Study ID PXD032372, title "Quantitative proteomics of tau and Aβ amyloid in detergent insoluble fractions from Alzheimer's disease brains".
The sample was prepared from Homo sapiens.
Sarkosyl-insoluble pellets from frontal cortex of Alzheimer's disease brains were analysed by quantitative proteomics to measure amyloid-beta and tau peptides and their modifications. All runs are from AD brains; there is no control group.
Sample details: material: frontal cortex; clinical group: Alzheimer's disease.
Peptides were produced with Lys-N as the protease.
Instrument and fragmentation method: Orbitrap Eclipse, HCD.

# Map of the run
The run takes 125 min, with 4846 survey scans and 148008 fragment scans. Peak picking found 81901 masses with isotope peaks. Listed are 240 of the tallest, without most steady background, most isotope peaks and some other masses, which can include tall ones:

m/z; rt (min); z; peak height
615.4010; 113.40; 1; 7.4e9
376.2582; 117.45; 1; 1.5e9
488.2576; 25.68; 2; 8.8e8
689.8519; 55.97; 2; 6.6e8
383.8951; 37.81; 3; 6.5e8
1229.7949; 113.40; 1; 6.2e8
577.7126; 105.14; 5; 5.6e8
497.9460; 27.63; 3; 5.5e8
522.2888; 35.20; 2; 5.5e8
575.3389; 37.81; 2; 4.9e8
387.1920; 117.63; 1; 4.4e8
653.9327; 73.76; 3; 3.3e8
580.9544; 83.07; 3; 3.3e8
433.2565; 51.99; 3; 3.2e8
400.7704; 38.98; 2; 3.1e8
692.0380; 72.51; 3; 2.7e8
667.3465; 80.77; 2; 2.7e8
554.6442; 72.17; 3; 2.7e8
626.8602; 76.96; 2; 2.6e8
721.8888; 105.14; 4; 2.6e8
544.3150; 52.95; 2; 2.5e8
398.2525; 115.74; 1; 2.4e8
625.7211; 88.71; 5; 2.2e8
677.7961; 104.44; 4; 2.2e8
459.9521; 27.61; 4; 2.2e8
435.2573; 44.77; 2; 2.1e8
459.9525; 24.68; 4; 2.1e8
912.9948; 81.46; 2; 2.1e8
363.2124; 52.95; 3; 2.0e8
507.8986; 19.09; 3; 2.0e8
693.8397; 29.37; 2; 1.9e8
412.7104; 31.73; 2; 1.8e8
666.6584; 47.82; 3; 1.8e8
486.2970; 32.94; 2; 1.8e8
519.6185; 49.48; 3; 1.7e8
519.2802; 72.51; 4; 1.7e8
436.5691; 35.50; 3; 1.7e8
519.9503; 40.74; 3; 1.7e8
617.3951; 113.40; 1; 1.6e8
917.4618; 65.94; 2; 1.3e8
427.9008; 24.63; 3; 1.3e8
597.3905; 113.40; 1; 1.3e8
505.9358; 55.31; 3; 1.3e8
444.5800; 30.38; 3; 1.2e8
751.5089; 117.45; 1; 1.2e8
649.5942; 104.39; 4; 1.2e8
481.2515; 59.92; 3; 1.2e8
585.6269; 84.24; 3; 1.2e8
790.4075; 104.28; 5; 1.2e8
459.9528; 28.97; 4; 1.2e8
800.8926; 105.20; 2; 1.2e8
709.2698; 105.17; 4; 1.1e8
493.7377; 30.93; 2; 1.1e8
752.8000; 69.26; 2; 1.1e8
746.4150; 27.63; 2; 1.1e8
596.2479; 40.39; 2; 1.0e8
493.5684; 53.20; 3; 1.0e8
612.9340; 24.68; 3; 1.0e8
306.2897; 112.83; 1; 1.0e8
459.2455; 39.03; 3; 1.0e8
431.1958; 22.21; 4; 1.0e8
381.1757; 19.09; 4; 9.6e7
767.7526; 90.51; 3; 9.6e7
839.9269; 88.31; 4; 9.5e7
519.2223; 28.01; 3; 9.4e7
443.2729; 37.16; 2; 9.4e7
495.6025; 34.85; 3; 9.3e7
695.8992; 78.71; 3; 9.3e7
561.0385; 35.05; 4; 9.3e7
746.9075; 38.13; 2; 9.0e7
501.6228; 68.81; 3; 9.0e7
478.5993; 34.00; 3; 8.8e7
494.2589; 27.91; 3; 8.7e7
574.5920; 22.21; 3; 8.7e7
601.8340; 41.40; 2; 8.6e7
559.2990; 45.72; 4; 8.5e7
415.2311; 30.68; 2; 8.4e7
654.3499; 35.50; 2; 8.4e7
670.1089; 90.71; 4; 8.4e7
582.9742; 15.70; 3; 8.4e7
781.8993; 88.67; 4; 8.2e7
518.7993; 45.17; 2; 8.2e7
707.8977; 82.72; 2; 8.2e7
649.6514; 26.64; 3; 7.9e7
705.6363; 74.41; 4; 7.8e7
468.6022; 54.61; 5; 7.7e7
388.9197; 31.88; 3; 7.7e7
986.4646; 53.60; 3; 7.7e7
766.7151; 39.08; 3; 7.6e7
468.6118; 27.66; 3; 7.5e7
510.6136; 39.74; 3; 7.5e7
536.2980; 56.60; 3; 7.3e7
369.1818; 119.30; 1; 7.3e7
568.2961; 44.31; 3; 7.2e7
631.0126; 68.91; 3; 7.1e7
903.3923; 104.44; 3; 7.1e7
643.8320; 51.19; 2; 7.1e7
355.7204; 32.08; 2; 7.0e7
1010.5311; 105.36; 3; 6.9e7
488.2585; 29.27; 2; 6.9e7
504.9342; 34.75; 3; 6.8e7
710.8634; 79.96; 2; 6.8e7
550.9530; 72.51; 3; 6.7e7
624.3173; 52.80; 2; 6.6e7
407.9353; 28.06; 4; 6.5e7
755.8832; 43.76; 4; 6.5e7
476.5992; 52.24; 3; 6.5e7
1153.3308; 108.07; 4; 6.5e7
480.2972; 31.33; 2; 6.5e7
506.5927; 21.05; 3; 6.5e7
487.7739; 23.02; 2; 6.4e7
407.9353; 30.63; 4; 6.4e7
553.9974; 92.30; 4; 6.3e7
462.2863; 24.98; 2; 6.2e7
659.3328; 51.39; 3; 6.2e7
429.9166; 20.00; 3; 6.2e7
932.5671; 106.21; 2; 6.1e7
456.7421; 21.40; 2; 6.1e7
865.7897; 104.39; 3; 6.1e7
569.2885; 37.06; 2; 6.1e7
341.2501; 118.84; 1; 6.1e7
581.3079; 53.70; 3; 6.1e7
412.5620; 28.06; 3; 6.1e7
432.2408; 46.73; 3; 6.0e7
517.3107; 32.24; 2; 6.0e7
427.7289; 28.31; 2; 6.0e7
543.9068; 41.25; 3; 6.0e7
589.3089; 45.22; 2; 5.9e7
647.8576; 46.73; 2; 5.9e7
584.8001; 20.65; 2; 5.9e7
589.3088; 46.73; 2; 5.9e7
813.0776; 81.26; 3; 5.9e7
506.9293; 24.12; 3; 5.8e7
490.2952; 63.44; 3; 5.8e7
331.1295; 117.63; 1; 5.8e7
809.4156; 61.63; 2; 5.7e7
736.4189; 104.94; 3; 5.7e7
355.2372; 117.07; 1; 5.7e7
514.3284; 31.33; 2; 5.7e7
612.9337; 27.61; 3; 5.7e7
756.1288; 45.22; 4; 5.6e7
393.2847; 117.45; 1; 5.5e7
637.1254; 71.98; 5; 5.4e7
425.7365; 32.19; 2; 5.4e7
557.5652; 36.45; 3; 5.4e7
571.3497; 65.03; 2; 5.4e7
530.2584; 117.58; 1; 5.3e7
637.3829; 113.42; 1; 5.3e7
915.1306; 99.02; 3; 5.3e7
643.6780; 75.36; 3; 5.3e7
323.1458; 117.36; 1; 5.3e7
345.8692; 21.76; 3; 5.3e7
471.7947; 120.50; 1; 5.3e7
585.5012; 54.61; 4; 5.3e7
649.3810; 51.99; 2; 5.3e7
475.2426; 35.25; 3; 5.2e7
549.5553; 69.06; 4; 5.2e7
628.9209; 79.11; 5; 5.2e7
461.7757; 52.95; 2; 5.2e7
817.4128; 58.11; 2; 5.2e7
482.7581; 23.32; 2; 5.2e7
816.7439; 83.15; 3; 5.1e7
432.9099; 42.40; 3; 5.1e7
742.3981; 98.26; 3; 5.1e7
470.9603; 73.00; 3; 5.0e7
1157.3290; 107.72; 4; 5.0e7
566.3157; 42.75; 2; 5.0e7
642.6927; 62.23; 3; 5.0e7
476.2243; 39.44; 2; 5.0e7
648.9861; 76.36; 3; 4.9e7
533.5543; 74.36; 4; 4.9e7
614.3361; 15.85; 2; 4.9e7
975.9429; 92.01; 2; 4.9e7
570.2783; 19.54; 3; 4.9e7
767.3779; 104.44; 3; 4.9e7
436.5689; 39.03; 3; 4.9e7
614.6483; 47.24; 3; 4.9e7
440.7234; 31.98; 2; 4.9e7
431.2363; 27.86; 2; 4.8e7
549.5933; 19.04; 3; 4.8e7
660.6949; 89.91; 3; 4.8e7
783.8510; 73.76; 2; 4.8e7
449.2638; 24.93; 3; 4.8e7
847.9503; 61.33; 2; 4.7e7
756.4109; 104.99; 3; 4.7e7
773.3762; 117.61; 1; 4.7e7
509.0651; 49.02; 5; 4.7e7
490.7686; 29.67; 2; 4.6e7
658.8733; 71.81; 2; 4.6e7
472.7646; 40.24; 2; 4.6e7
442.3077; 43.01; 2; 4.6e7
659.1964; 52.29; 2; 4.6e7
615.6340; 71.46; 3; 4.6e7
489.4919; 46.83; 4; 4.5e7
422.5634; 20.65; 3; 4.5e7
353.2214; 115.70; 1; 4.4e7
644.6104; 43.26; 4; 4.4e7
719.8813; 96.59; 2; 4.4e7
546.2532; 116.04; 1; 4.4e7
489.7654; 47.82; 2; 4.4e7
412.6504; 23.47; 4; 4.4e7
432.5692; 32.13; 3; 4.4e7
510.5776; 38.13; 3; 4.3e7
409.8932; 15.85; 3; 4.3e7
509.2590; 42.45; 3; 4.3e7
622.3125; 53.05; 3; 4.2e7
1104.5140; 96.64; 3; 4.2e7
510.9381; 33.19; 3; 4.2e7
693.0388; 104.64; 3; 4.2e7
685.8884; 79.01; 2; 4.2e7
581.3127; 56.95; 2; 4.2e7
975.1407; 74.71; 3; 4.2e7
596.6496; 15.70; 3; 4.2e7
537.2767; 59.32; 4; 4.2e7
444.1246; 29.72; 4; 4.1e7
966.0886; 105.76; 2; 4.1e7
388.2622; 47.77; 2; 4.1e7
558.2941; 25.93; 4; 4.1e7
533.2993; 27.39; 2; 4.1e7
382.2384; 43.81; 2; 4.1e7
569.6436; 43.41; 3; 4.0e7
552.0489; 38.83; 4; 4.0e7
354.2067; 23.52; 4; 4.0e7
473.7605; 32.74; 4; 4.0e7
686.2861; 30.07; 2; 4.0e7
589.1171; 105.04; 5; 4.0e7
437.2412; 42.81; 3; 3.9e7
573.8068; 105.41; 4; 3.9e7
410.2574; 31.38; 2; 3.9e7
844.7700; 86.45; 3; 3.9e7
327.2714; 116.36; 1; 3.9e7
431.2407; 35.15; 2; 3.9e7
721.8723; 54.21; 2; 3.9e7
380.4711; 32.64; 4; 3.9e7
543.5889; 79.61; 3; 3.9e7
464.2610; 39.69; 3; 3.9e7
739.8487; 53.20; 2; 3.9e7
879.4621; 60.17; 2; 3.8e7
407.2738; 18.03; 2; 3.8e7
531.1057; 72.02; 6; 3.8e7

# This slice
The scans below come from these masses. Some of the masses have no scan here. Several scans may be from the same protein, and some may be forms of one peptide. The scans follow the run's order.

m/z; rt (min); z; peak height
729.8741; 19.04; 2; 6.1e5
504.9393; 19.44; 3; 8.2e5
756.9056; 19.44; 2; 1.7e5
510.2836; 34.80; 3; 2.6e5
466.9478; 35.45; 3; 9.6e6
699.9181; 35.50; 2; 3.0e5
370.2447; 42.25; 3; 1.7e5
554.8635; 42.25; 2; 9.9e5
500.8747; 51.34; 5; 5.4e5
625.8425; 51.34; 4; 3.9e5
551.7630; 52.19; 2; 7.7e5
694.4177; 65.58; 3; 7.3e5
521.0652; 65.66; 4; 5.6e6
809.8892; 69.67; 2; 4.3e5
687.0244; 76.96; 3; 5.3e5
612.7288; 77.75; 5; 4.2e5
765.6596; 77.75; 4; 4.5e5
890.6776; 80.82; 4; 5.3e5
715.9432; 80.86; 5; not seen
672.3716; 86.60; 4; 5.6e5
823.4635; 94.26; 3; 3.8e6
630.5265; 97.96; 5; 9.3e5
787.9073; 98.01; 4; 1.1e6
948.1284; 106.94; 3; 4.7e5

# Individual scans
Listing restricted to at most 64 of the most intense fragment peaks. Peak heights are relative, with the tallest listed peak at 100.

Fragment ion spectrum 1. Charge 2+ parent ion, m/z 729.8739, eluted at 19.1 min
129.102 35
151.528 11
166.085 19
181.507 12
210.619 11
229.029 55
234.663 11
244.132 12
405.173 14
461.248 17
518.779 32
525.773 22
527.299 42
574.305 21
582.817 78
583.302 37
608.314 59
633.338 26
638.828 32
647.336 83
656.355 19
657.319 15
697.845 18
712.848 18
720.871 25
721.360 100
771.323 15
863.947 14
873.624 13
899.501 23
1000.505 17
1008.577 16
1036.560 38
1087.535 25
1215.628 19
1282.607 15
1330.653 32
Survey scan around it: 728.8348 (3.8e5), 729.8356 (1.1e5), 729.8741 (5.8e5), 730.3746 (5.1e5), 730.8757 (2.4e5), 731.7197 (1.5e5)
Match: KDKSGRLNHQEF
Confidence: firm
From: Spectrin alpha chain, non-erythrocytic 1 (SPTAN1, Q13813)
Peaks accounted for: precursor-17^2 721.36 | b(11)^2 647.34 | b(10)^2 582.82 | y(10)^2 608.31 | b(9) 1036.56 | b(9)^2 518.78 | b(11)-17^2 638.83 | y(11) 1330.65 | y(9) 1087.54 | precursor-18^2 720.87 | b(8) 899.50 | b(10)-17^2 574.31 | y(1) 166.09 | y(10) 1215.63 | y(8) 1000.51 | y(11)-17^2 657.32 | y(3)-18 405.17 | b(2) 244.13

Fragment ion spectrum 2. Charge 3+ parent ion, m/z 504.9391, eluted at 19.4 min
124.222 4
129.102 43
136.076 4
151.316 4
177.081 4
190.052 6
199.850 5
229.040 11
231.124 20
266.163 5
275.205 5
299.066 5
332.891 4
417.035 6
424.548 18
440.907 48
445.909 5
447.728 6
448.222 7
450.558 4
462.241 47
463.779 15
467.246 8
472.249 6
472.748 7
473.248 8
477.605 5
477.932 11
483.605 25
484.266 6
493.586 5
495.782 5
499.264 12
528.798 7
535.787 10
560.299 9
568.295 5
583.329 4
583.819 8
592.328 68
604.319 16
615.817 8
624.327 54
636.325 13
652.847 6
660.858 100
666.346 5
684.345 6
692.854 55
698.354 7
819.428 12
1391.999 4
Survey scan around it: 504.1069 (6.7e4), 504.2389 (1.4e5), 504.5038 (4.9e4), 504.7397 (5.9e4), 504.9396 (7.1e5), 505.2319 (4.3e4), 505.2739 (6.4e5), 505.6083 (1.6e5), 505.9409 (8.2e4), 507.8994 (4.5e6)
Match: KHQEIRAM(ox)RSQL
Confidence: good
From: Spectrin alpha chain, non-erythrocytic 1 (SPTAN1, Q13813)
Peaks accounted for: y(11)-64^2 660.86 | y(10)-64^2 592.33 | y(11)^2 692.85 | y(10)^2 624.33 | y(11)^3 462.24 | precursor-64^3 483.61 | y(8)-64^2 463.78 | precursor-17^3 499.26 | y(9)^2 560.30 | y(10)-17^2 615.82 | b(9)^2 583.82 | y(11)-17^2 684.35 | y(8)^2 495.78 | b(2) 266.16

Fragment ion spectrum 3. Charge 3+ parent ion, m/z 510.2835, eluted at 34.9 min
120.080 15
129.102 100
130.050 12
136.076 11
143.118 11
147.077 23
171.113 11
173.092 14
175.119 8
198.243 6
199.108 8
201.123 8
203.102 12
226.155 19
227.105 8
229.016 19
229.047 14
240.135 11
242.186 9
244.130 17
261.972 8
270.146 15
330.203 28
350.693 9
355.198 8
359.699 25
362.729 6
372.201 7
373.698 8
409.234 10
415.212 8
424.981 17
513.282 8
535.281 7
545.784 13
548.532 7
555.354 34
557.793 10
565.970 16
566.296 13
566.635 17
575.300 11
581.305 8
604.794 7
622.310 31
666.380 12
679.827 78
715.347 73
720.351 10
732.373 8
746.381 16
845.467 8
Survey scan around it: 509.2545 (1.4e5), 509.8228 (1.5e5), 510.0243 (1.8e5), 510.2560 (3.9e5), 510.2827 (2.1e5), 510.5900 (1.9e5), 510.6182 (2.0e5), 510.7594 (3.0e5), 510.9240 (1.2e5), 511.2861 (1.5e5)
Match: KKC(cam)ESIVEPKPTL
Confidence: good
From: P2X purinoceptor 7 (P2RX7, Q99572)
Peaks accounted for: b(2)^2 129.10 | y(5) 555.35 | y(3) 330.20 | b(6) 746.38 | y(6)-18 666.38 | b(7) 845.47 | b(6)^2 373.70 | int. EPK 355.20

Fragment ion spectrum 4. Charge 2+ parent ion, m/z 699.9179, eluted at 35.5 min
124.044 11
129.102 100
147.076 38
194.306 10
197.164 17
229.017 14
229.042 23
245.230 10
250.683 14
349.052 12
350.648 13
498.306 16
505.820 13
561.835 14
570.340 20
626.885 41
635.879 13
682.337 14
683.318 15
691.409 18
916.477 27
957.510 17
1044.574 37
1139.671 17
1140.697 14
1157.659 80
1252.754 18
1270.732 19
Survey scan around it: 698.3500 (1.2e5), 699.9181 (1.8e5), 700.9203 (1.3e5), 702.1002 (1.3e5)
Match: KIIKERELELQ
Confidence: firm
From: Spectrin alpha chain, non-erythrocytic 1 (SPTAN1, Q13813)
Peaks accounted for: y(9) 1157.66 | b(10)^2 626.89 | y(1) 147.08 | y(8) 1044.57 | y(7) 916.48 | b(9)^2 570.34 | y(10) 1270.73 | precursor-17^2 691.41 | b(10) 1252.75 | b(9) 1139.67 | b(9)-17^2 561.84 | y(10)^2 635.88 | b(8)^2 505.82

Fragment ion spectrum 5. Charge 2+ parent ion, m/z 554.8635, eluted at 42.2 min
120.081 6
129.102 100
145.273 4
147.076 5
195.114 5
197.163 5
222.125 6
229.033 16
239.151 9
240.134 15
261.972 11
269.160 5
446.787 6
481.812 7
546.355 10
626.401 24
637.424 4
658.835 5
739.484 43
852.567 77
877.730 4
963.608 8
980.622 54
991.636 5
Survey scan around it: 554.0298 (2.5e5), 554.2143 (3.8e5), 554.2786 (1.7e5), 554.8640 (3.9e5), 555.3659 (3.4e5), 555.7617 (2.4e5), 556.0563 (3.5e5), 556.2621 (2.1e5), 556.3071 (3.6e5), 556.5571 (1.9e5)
Match: KQIIGRPVVV
Confidence: firm
From: U6 snRNA-associated Sm-like protein LSm6 (LSM6, P62312)
Peaks accounted for: y(8) 852.57 | y(9) 980.62 | y(7) 739.48 | y(6) 626.40 | b(2)-17 240.13 | precursor-17^2 546.36 | b(2)-18 239.15 | y(9)-17 963.61 | b(8)^2 446.79 | b(9) 991.64

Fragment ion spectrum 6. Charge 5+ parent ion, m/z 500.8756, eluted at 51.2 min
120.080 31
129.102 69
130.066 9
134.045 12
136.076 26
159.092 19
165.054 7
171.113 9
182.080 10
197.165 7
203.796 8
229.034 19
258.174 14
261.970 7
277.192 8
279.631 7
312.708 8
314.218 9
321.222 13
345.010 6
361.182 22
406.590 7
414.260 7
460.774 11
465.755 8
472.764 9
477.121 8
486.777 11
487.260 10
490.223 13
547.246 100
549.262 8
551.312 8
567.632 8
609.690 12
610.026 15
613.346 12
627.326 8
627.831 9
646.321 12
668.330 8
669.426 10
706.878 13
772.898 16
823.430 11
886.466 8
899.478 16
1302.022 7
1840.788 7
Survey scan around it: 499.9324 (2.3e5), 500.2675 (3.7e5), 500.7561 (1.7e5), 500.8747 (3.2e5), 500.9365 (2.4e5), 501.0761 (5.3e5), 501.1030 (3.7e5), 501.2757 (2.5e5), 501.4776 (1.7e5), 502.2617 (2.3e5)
Match: KIKDIAWTEDSKRIAVVGEGRE
Confidence: good
From: WD repeat-containing protein 1 (WDR1, O75083)
Peaks accounted for: y(5) 547.25 | y(3) 361.18 | W immonium 159.09 | y(14)^2 772.90 | y(4) 490.22 | y(6) 646.32 | y(15)^2 823.43 | int. DSKR 487.26 | b(6) 669.43

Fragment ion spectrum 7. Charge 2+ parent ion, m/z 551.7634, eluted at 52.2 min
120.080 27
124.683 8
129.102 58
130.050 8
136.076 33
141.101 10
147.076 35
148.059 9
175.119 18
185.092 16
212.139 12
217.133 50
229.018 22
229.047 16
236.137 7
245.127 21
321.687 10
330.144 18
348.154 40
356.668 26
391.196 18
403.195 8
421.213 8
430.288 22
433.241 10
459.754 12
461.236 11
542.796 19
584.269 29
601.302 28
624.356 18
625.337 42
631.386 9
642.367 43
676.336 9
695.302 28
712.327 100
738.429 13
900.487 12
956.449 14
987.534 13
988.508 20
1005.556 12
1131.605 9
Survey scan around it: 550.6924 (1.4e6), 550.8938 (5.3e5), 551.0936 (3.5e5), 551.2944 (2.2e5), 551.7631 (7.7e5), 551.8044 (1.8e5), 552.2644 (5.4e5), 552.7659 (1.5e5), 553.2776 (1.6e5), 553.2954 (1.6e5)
Match: KYEYQPFAG
Confidence: firm
From: WD repeat-containing protein 1 (WDR1, O75083)
Peaks accounted for: b(5) 712.33 | b(5)-17^2 348.15 | y(2) 147.08 | Y immonium 136.08 | b(4) 584.27 | b(5)-17 695.30 | F immonium 120.08 | b(5)^2 356.67 | y(4) 391.20 | b(7) 956.45 | b(3)-18 403.20

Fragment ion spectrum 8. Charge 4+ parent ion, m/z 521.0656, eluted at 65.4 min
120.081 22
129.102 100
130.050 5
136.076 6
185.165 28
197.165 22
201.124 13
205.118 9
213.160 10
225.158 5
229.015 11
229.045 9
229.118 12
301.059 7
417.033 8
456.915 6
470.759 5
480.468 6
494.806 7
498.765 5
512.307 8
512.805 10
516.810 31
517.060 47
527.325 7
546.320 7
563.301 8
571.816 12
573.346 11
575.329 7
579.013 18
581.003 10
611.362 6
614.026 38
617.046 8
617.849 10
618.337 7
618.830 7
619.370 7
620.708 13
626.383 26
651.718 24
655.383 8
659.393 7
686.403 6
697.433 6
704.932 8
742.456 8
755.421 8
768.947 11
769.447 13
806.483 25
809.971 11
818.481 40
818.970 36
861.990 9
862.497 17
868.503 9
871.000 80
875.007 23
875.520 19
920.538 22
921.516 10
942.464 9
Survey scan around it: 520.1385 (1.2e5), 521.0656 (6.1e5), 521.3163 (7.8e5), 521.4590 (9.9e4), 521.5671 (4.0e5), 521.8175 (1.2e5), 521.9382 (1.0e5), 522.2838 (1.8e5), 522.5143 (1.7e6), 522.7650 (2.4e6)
Match: KLVEQLRIEAGIERIKVS
Confidence: firm
From: Guanine nucleotide-binding protein G(I)/G(S)/G(O) subunit gamma-7 (GNG7, O60262)
Peaks accounted for: y(15)^2 871.00 | precursor-17^4 13C 517.06 | b(14)^2 818.48 | y(16)^3 614.03 | precursor-17^4 516.81 | b(16)^3 626.38 | y(14)^2 806.48 | y(17)^3 651.72 | b(15)^2 875.01 | y(16)^2 920.54 | y(15)-17^2 862.50 | b(14)-17^2 809.97 | y(15)^3 581.00 | y(2) 205.12 | y(15)-18^2 861.99 | y(13)^2 742.46 | b(11)^2 619.37 | b(17)^3 659.39 | b(2)-17 225.16

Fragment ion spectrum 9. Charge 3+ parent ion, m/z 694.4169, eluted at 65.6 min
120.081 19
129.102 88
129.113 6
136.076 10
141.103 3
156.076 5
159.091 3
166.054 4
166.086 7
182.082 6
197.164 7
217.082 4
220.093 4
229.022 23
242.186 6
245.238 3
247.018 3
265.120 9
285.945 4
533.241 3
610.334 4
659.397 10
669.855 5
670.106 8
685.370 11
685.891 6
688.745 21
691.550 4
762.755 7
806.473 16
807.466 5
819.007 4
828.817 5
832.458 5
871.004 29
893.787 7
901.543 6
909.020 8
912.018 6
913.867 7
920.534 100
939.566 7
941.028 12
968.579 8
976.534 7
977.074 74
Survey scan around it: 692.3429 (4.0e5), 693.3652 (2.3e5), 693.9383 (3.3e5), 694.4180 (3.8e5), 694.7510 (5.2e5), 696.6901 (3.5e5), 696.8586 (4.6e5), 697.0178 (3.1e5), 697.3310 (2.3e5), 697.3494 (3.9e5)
Same neutral mass as scan 8, at another charge and at about the same time. Shared peaks include that scan's y(14)^2, y(15)^2 and y(16)^2.
Match: KLVEQLRIEAGIERIKVS
Confidence: good
From: Guanine nucleotide-binding protein G(I)/G(S)/G(O) subunit gamma-7 (GNG7, O60262)
Peaks accounted for: y(16)^2 920.53 | y(17)^2 977.07 | y(15)^2 871.00 | precursor-17^3 688.75 | y(14)^2 806.47 | R immonium 129.11 | y(16)-17^2 912.02 | b(2) 242.19 | y(8) 901.54

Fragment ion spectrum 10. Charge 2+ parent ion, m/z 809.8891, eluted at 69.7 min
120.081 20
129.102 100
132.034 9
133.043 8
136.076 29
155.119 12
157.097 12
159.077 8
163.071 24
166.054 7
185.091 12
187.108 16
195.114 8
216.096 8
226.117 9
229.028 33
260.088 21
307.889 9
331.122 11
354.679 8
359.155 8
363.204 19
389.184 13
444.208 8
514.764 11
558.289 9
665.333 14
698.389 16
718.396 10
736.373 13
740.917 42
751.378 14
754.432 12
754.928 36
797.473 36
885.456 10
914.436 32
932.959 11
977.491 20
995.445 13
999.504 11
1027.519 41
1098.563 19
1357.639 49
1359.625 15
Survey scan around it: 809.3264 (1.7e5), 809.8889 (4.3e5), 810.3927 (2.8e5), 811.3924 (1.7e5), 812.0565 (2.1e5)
Match: KYAPSGFYIASGDVSG
Confidence: good
From: WD repeat-containing protein 1 (WDR1, O75083)
Peaks accounted for: b(13) 1357.64 | b(9) 1027.52 | b(8) 914.44 | Y immonium 136.08 | y(2) 163.07 | int. SGD 260.09 | F immonium 120.08 | b(10) 1098.56 | b(3) 363.20 | b(7) 751.38 | int. PSGF 389.18 | int. ASGD 331.12 | y(4)-18 359.16 | int. ASG 216.10

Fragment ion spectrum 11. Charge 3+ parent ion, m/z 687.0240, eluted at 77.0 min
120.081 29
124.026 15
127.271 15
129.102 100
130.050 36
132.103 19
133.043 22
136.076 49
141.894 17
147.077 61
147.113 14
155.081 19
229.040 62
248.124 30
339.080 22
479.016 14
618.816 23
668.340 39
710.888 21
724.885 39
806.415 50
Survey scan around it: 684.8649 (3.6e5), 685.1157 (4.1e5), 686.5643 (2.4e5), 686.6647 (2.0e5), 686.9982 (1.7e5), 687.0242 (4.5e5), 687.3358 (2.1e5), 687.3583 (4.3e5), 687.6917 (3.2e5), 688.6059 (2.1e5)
Match: KYGDAFIRGNNVLYISTQ
Confidence: good
From: U6 snRNA-associated Sm-like protein LSm6 (LSM6, P62312)
Peaks accounted for: y(1) 147.08 | b(14)^2 806.42 | Y immonium 136.08 | b(12)^2 668.34 | b(13)^2 724.89 | y(1)-17 130.05 | y(2) 248.12 | F immonium 120.08 | b(11)^2 618.82

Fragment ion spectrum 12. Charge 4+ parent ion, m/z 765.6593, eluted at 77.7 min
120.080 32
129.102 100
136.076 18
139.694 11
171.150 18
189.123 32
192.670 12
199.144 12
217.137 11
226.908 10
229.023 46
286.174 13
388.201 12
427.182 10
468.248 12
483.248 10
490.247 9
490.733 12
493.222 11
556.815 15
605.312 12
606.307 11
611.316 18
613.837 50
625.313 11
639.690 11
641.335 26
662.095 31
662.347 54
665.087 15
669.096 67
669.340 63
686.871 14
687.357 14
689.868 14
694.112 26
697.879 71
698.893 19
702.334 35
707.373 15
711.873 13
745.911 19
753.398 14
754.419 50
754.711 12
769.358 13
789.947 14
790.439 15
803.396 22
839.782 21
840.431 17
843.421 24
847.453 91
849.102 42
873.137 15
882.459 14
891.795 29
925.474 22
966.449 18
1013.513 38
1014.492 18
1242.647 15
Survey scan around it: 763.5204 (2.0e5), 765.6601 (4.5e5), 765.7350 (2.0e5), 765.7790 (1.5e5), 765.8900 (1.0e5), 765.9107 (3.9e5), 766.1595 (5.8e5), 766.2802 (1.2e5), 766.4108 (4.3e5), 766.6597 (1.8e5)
Match: KC(cam)VILRNIDNPALADIYTEHAHQVVVA
Confidence: good
From: WD repeat-containing protein 1 (WDR1, O75083)
Peaks accounted for: b(15)^2 847.45 | b(12)^2 697.88 | b(13)^2 754.42 | b(10)^2 613.84 | b(22)^3 849.10 | y(2) 189.12 | b(23)^3 891.80 | b(13)-17^2 745.91 | Y immonium 136.08 | b(9)^2 556.82 | b(14)^2 789.95 | b(3) 388.20 | int. PALAD 468.25

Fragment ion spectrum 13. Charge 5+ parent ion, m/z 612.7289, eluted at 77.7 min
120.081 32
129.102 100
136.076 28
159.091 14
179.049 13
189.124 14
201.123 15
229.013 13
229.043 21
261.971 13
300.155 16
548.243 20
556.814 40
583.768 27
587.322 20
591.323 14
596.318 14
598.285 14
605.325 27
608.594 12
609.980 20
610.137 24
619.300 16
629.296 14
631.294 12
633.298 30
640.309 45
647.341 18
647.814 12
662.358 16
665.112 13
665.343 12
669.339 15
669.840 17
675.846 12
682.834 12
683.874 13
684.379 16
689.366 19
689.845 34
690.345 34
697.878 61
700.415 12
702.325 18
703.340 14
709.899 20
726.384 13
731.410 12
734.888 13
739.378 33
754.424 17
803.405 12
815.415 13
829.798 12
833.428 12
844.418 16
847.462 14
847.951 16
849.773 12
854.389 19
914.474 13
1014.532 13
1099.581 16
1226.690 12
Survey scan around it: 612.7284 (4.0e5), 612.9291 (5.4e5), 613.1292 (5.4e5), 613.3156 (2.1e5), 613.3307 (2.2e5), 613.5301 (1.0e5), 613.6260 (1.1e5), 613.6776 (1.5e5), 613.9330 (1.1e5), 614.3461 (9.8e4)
The same neutral mass as scan 12, in a different charge state and at about the same time. Recurring here: scan 12's b(9)^2, b(12)^2, b(13)^2, b(15)^2 and y(2).
Match: KC(cam)VILRNIDNPALADIYTEHAHQVVVA
Confidence: good
From: WD repeat-containing protein 1 (WDR1, O75083)
Peaks accounted for: b(12)^2 697.88 | b(9)^2 556.81 | Y immonium 136.08 | b(10)-17^2 605.33 | b(12)-17^2 689.37 | b(13)^2 754.42 | int. LAD 300.16 | b(11)^2 662.36 | y(2) 189.12 | b(15)^2 847.46 | b(10) 1226.69 | b(21)^3 803.41 | y(15)^2 833.43

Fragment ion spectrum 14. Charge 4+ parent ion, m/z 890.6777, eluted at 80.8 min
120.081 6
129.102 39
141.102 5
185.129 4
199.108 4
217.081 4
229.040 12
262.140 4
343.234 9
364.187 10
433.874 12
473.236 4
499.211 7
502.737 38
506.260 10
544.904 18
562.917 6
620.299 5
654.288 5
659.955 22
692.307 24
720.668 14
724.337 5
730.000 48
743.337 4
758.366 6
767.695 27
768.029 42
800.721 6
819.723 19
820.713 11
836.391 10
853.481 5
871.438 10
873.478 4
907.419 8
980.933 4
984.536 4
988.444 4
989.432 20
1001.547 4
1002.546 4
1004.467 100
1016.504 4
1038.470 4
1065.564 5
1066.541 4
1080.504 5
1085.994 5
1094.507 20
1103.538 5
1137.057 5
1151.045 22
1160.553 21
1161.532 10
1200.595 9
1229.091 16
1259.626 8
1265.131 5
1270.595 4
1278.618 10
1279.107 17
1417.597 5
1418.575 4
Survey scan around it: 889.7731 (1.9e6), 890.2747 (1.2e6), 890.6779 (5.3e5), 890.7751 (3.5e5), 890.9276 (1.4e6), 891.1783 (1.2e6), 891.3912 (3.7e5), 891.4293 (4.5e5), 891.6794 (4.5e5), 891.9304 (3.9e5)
Match: KAASDLMSYC(cam)EQHARNDPLLVGVPASENPFKD
Confidence: good
From: Guanine nucleotide-binding protein G(I)/G(S)/G(O) subunit gamma-7 (GNG7, O60262)
Peaks accounted for: y(9) 1004.47 | b(19)^3 730.00 | b(20)^3 13C 768.03 | y(9)^2 502.74 | b(20)^3 767.70 | b(18)^3 692.31 | b(17)^3 659.96 | b(20)^2 1151.05 | y(11) 1160.55 | b(17)^2 989.43 | b(19)^2 1094.51 | b(22)^3 819.72 | b(22)^2 1229.09 | b(23)^2 1278.62 | y(4) 506.26 | y(7) 836.39 | y(12) 1259.63 | y(8) 907.42 | int. PASEN 499.21 | b(21)^3 800.72 | F immonium 120.08 | b(19)-17^2 1085.99 | y(10) 1103.54 | y(5) 620.30 | y(2) 262.14 | int. SE 217.08 | b(17)-17^2 980.93 | b(5) 473.24

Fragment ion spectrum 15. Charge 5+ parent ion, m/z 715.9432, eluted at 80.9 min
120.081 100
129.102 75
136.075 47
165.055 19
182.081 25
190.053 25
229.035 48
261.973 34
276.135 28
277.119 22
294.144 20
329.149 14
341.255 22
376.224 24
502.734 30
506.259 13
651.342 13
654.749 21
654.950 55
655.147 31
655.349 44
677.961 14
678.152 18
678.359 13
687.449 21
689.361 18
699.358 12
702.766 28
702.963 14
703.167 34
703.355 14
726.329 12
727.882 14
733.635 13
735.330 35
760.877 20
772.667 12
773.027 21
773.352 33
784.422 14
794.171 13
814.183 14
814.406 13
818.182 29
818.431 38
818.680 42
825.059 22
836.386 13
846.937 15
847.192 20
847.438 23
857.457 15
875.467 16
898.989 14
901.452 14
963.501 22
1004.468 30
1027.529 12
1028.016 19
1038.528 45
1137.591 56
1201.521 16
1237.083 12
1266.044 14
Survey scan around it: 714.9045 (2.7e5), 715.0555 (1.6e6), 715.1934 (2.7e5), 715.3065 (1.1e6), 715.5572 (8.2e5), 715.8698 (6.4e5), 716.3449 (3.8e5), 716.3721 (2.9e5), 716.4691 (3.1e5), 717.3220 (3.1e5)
Relative to scan 14, the neutral mass is about 16.00 Da heavier. The peaks in common include scan 14's y(4), y(7), y(9) and y(9)^2. Moved by the same mass, divided by the ion's charge: scan 14's b(19)^3 to 735.33, b(20)^3 to 773.03, b(22)^2 to 1237.08, b(22)^3 to 825.06.
Match: KAASDLM(ox)SYC(cam)EQHARNDPLLVGVPASENPFKD
Confidence: tentative
From: Guanine nucleotide-binding protein G(I)/G(S)/G(O) subunit gamma-7 (GNG7, O60262), if the peptide is right
Peaks accounted for: F immonium 120.08 | Y immonium 136.08 | b(19)^3 735.33 | y(9)^2 502.73 | y(9) 1004.47 | b(22)^3 825.06 | b(20)^3 773.03 | y(4) 506.26 | y(7) 836.39 | b(22)^2 1237.08

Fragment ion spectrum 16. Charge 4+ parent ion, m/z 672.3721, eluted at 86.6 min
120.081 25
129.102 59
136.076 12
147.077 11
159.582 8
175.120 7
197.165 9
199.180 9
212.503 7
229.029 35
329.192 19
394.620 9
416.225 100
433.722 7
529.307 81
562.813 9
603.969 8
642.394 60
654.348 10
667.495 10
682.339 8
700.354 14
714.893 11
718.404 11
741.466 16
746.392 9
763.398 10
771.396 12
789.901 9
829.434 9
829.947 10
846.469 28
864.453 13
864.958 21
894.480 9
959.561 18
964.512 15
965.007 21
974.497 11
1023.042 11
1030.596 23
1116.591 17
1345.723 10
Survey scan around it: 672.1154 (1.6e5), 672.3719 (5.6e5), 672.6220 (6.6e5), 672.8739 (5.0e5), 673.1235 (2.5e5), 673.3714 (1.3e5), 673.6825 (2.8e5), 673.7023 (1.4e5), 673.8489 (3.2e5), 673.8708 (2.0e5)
Match: KILTFDQLALDSPKGC(cam)GTVLLSGPR
Confidence: firm
From: Large ribosomal subunit protein eL18 (RPL18, Q07020)
Peaks accounted for: y(4) 416.23 | y(5) 529.31 | y(6) 642.39 | b(7) 846.47 | F immonium 120.08 | b(9) 1030.60 | b(18)-17^2 965.01 | y(17)^2 13C 864.96 | y(3) 329.19 | b(8) 959.56 | y(11) 1116.59 | y(7) 741.47 | b(18)-18^2 964.51 | y(17)^2 864.45 | b(19)^2 1023.04 | y(14)^2 714.89 | b(6) 718.40 | y(15)-18^2 763.40 | b(12) 1345.72 | b(7)-17 829.43 | b(16)^2 894.48 | y(1) 175.12

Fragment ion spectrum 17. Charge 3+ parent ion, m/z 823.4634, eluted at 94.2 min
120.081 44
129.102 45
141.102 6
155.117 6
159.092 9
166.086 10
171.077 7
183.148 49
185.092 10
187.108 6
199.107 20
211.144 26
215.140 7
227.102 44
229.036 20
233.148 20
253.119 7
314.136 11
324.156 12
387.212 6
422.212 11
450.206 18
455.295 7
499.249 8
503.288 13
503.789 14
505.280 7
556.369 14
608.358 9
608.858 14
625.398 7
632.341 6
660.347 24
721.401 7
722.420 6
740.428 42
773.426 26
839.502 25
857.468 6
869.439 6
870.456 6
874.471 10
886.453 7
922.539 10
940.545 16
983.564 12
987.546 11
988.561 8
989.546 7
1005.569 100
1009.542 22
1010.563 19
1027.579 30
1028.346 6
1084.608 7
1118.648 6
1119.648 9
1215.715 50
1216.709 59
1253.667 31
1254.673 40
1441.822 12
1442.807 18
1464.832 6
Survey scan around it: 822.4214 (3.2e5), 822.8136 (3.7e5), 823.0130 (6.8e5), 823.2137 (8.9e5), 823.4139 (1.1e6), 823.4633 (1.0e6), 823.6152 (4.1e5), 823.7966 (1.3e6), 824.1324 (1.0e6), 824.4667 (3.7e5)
Match: KIAAAGLDVTSPEPLPTNHPLLTL
Confidence: good
From: Glyoxylate reductase/hydroxypyruvate reductase (GRHPR, Q9UBQ7)
Peaks accounted for: y(9) 1005.57 | y(11) 13C 1216.71 | y(11) 1215.72 | int. PL-28 183.15 | int. PE 227.10 | b(8) 740.43 | b(13) 13C 1254.67 | b(13) 1253.67 | b(11) 1027.58 | int. PL 211.14 | b(9) 839.50 | int. PLPTNH 660.35 | y(2) 233.15 | int. PT 199.11 | b(11)-17 1010.56 | int. PTNH 450.21 | b(10) 940.55 | y(5) 556.37 | y(9)^2 13C 503.79 | y(11)^2 13C 608.86 | y(9)^2 503.29 | int. PEP 324.16 | y(13) 1441.82 | y(9)-18 987.55 | int. SPE 314.14 | b(10)-18 922.54 | int. SP 185.09 | y(11)^2 608.36 | y(9)-17 988.56 | b(11)-18^2 505.28 | y(2)-18 215.14 | y(13)^2 721.40 | b(7) 625.40 | b(5) 455.30 | y(10) 1118.65 | b(8)-18 722.42

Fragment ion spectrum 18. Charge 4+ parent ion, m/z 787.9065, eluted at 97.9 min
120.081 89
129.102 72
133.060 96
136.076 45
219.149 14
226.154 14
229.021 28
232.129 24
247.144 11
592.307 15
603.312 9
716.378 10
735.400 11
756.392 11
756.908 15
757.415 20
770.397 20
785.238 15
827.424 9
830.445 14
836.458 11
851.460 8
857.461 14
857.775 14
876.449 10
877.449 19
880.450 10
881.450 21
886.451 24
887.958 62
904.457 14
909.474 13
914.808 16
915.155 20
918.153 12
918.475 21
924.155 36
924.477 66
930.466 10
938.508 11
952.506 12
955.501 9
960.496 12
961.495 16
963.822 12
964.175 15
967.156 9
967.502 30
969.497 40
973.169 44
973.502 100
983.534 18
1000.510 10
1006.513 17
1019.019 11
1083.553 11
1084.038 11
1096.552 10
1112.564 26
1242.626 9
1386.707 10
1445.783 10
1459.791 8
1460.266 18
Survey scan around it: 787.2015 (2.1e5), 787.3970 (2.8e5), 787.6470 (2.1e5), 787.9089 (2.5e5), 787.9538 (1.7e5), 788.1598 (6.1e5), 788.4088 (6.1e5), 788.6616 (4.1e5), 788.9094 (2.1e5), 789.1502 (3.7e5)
Match: KPYVDGKGRELPTAFDYVEFTRSLFVN
Confidence: firm
From: Spectrin alpha chain, non-erythrocytic 1 (SPTAN1, Q13813)
Peaks accounted for: b(25)^3 13C 973.50 | y(1) 133.06 | F immonium 120.08 | b(16)^2 887.96 | Y immonium 136.08 | b(25)^3 973.17 | b(17)^2 969.50 | b(24)^3 924.16 | y(9) 1112.56 | y(2) 232.13 | b(23)^3 886.45 | b(14)^2 13C 757.42 | y(8) 983.53 | b(14)^2 756.91 | b(16)^3 592.31 | int. FV-28 219.15 | b(15)^2 830.45 | b(2) 226.15 | b(17)-18^2 960.50 | y(7) 836.46 | y(6) 735.40 | b(19)^2 1083.55 | b(18)^2 1019.02 | int. FV 247.14 | b(5) 603.31

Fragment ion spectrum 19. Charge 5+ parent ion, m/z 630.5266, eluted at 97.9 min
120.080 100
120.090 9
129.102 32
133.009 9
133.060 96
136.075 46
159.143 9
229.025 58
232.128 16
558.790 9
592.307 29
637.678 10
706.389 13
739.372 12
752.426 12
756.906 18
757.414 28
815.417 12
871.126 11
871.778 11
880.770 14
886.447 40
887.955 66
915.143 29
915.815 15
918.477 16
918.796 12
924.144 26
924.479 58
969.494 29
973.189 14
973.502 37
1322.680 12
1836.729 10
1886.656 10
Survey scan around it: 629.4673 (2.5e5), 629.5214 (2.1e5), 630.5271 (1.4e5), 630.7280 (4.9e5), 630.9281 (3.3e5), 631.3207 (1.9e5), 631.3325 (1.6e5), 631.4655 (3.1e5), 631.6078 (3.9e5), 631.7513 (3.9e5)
Same neutral mass as scan 18, in a different charge state and at about the same time. Recurring here: scan 18's b(14)^2, b(16)^2, b(16)^3, b(17)^2, b(23)^3, b(24)^3, y(1) and y(2).
Match: KPYVDGKGRELPTAFDYVEFTRSLFVN
Confidence: good
From: Spectrin alpha chain, non-erythrocytic 1 (SPTAN1, Q13813)
Peaks accounted for: F immonium 120.08 | y(1) 133.06 | b(16)^2 887.96 | b(24)^3 13C 924.48 | Y immonium 136.08 | b(23)^3 886.45 | b(16)^3 592.31 | b(17)^2 969.49 | b(14)^2 13C 757.41 | b(24)^3 924.14 | b(14)^2 756.91 | y(2) 232.13

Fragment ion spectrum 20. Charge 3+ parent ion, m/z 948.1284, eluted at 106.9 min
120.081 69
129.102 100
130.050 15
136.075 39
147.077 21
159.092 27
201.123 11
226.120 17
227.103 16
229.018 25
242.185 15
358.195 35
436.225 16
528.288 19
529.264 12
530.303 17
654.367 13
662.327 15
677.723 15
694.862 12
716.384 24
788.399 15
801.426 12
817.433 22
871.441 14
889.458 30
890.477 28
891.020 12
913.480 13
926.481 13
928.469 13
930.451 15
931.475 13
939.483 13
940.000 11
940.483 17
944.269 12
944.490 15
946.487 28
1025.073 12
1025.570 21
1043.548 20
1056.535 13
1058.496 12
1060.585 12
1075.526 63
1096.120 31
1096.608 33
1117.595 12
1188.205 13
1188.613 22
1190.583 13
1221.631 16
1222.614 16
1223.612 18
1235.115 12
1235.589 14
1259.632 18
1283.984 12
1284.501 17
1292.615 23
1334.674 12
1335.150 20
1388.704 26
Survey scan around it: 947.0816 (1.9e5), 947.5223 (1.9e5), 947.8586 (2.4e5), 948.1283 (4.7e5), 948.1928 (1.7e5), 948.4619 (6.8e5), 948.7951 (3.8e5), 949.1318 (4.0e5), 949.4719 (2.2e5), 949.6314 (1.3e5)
Match: RVASNPYTWFTMEALEETWRNLQ
Confidence: firm
From: Spectrin alpha chain, non-erythrocytic 1 (SPTAN1, Q13813)
Peaks accounted for: b(2)-17^2 120.08 | b(9) 1075.53 | Y immonium 136.08 | b(8) 889.46 | y(7) 946.49 | W immonium 159.09 | y(11) 1388.70 | y(5) 716.38 | y(9) 1188.61 | y(6) 817.43 | y(1) 147.08 | b(5) 528.29 | y(10) 1259.63 | b(10) 13C 1223.61 | y(4) 530.30 | b(8)-18^2 436.23 | b(10) 1222.61 | b(11)^2 662.33 | y(1)-17 130.05 | b(7) 788.40 | b(8)-18 871.44 | y(7)-18 928.47 | b(9)-17 1058.50 | b(9)-18^2 529.26

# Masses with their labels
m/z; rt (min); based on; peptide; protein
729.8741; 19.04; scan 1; KDKSGRLNHQEF; SPTAN1
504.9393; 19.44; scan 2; KHQEIRAM(ox)RSQL; SPTAN1
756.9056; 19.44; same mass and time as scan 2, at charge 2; KHQEIRAM(ox)RSQL; SPTAN1
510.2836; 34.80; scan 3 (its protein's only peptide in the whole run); KKC(cam)ESIVEPKPTL; P2RX7 (rests on one peptide)
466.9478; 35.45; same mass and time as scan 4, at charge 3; KIIKERELELQ; SPTAN1
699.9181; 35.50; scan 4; KIIKERELELQ; SPTAN1
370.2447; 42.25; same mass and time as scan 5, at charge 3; KQIIGRPVVV; LSM6
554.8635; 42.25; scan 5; KQIIGRPVVV; LSM6
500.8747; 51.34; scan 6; KIKDIAWTEDSKRIAVVGEGRE; WDR1
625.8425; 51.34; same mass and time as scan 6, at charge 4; KIKDIAWTEDSKRIAVVGEGRE; WDR1
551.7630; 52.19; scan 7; KYEYQPFAG; WDR1
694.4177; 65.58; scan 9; KLVEQLRIEAGIERIKVS; GNG7
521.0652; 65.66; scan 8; KLVEQLRIEAGIERIKVS; GNG7
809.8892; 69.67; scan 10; KYAPSGFYIASGDVSG; WDR1
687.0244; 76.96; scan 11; KYGDAFIRGNNVLYISTQ; LSM6
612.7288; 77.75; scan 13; KC(cam)VILRNIDNPALADIYTEHAHQVVVA; WDR1
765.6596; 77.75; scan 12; KC(cam)VILRNIDNPALADIYTEHAHQVVVA; WDR1
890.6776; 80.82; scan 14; KAASDLMSYC(cam)EQHARNDPLLVGVPASENPFKD; GNG7
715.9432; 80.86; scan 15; KAASDLM(ox)SYC(cam)EQHARNDPLLVGVPASENPFKD (uncertain); GNG7, if the peptide is right
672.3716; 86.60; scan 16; KILTFDQLALDSPKGC(cam)GTVLLSGPR; RPL18
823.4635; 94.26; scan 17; KIAAAGLDVTSPEPLPTNHPLLTL; GRHPR
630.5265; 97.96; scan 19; KPYVDGKGRELPTAFDYVEFTRSLFVN; SPTAN1
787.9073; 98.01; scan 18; KPYVDGKGRELPTAFDYVEFTRSLFVN; SPTAN1
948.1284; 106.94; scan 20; RVASNPYTWFTMEALEETWRNLQ; SPTAN1

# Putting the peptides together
- Scans 1, 2, 4, 18, 19 and 20: 5 peptides of Spectrin alpha chain, non-erythrocytic 1 (SPTAN1, Q13813). These scans cover residues 2161-2194, 2251-2262, 2337-2348 and 2446-2472 of its 2472 residues.
- Scans 5 and 11: 2 peptides of U6 snRNA-associated Sm-like protein LSm6 (LSM6, P62312). These scans cover residues 13-22 and 59-76 of its 80 residues.
- Scans 6, 7, 10, 12 and 13: 4 peptides of WD repeat-containing protein 1 (WDR1, O75083). These scans cover residues 38-80 and 95-125 of its 606 residues.
- Scans 8, 9 and 14: 2 peptides of Guanine nucleotide-binding protein G(I)/G(S)/G(O) subunit gamma-7 (GNG7, O60262). These scans cover residues 12-61 of its 68 residues. Scan 15 may belong here too.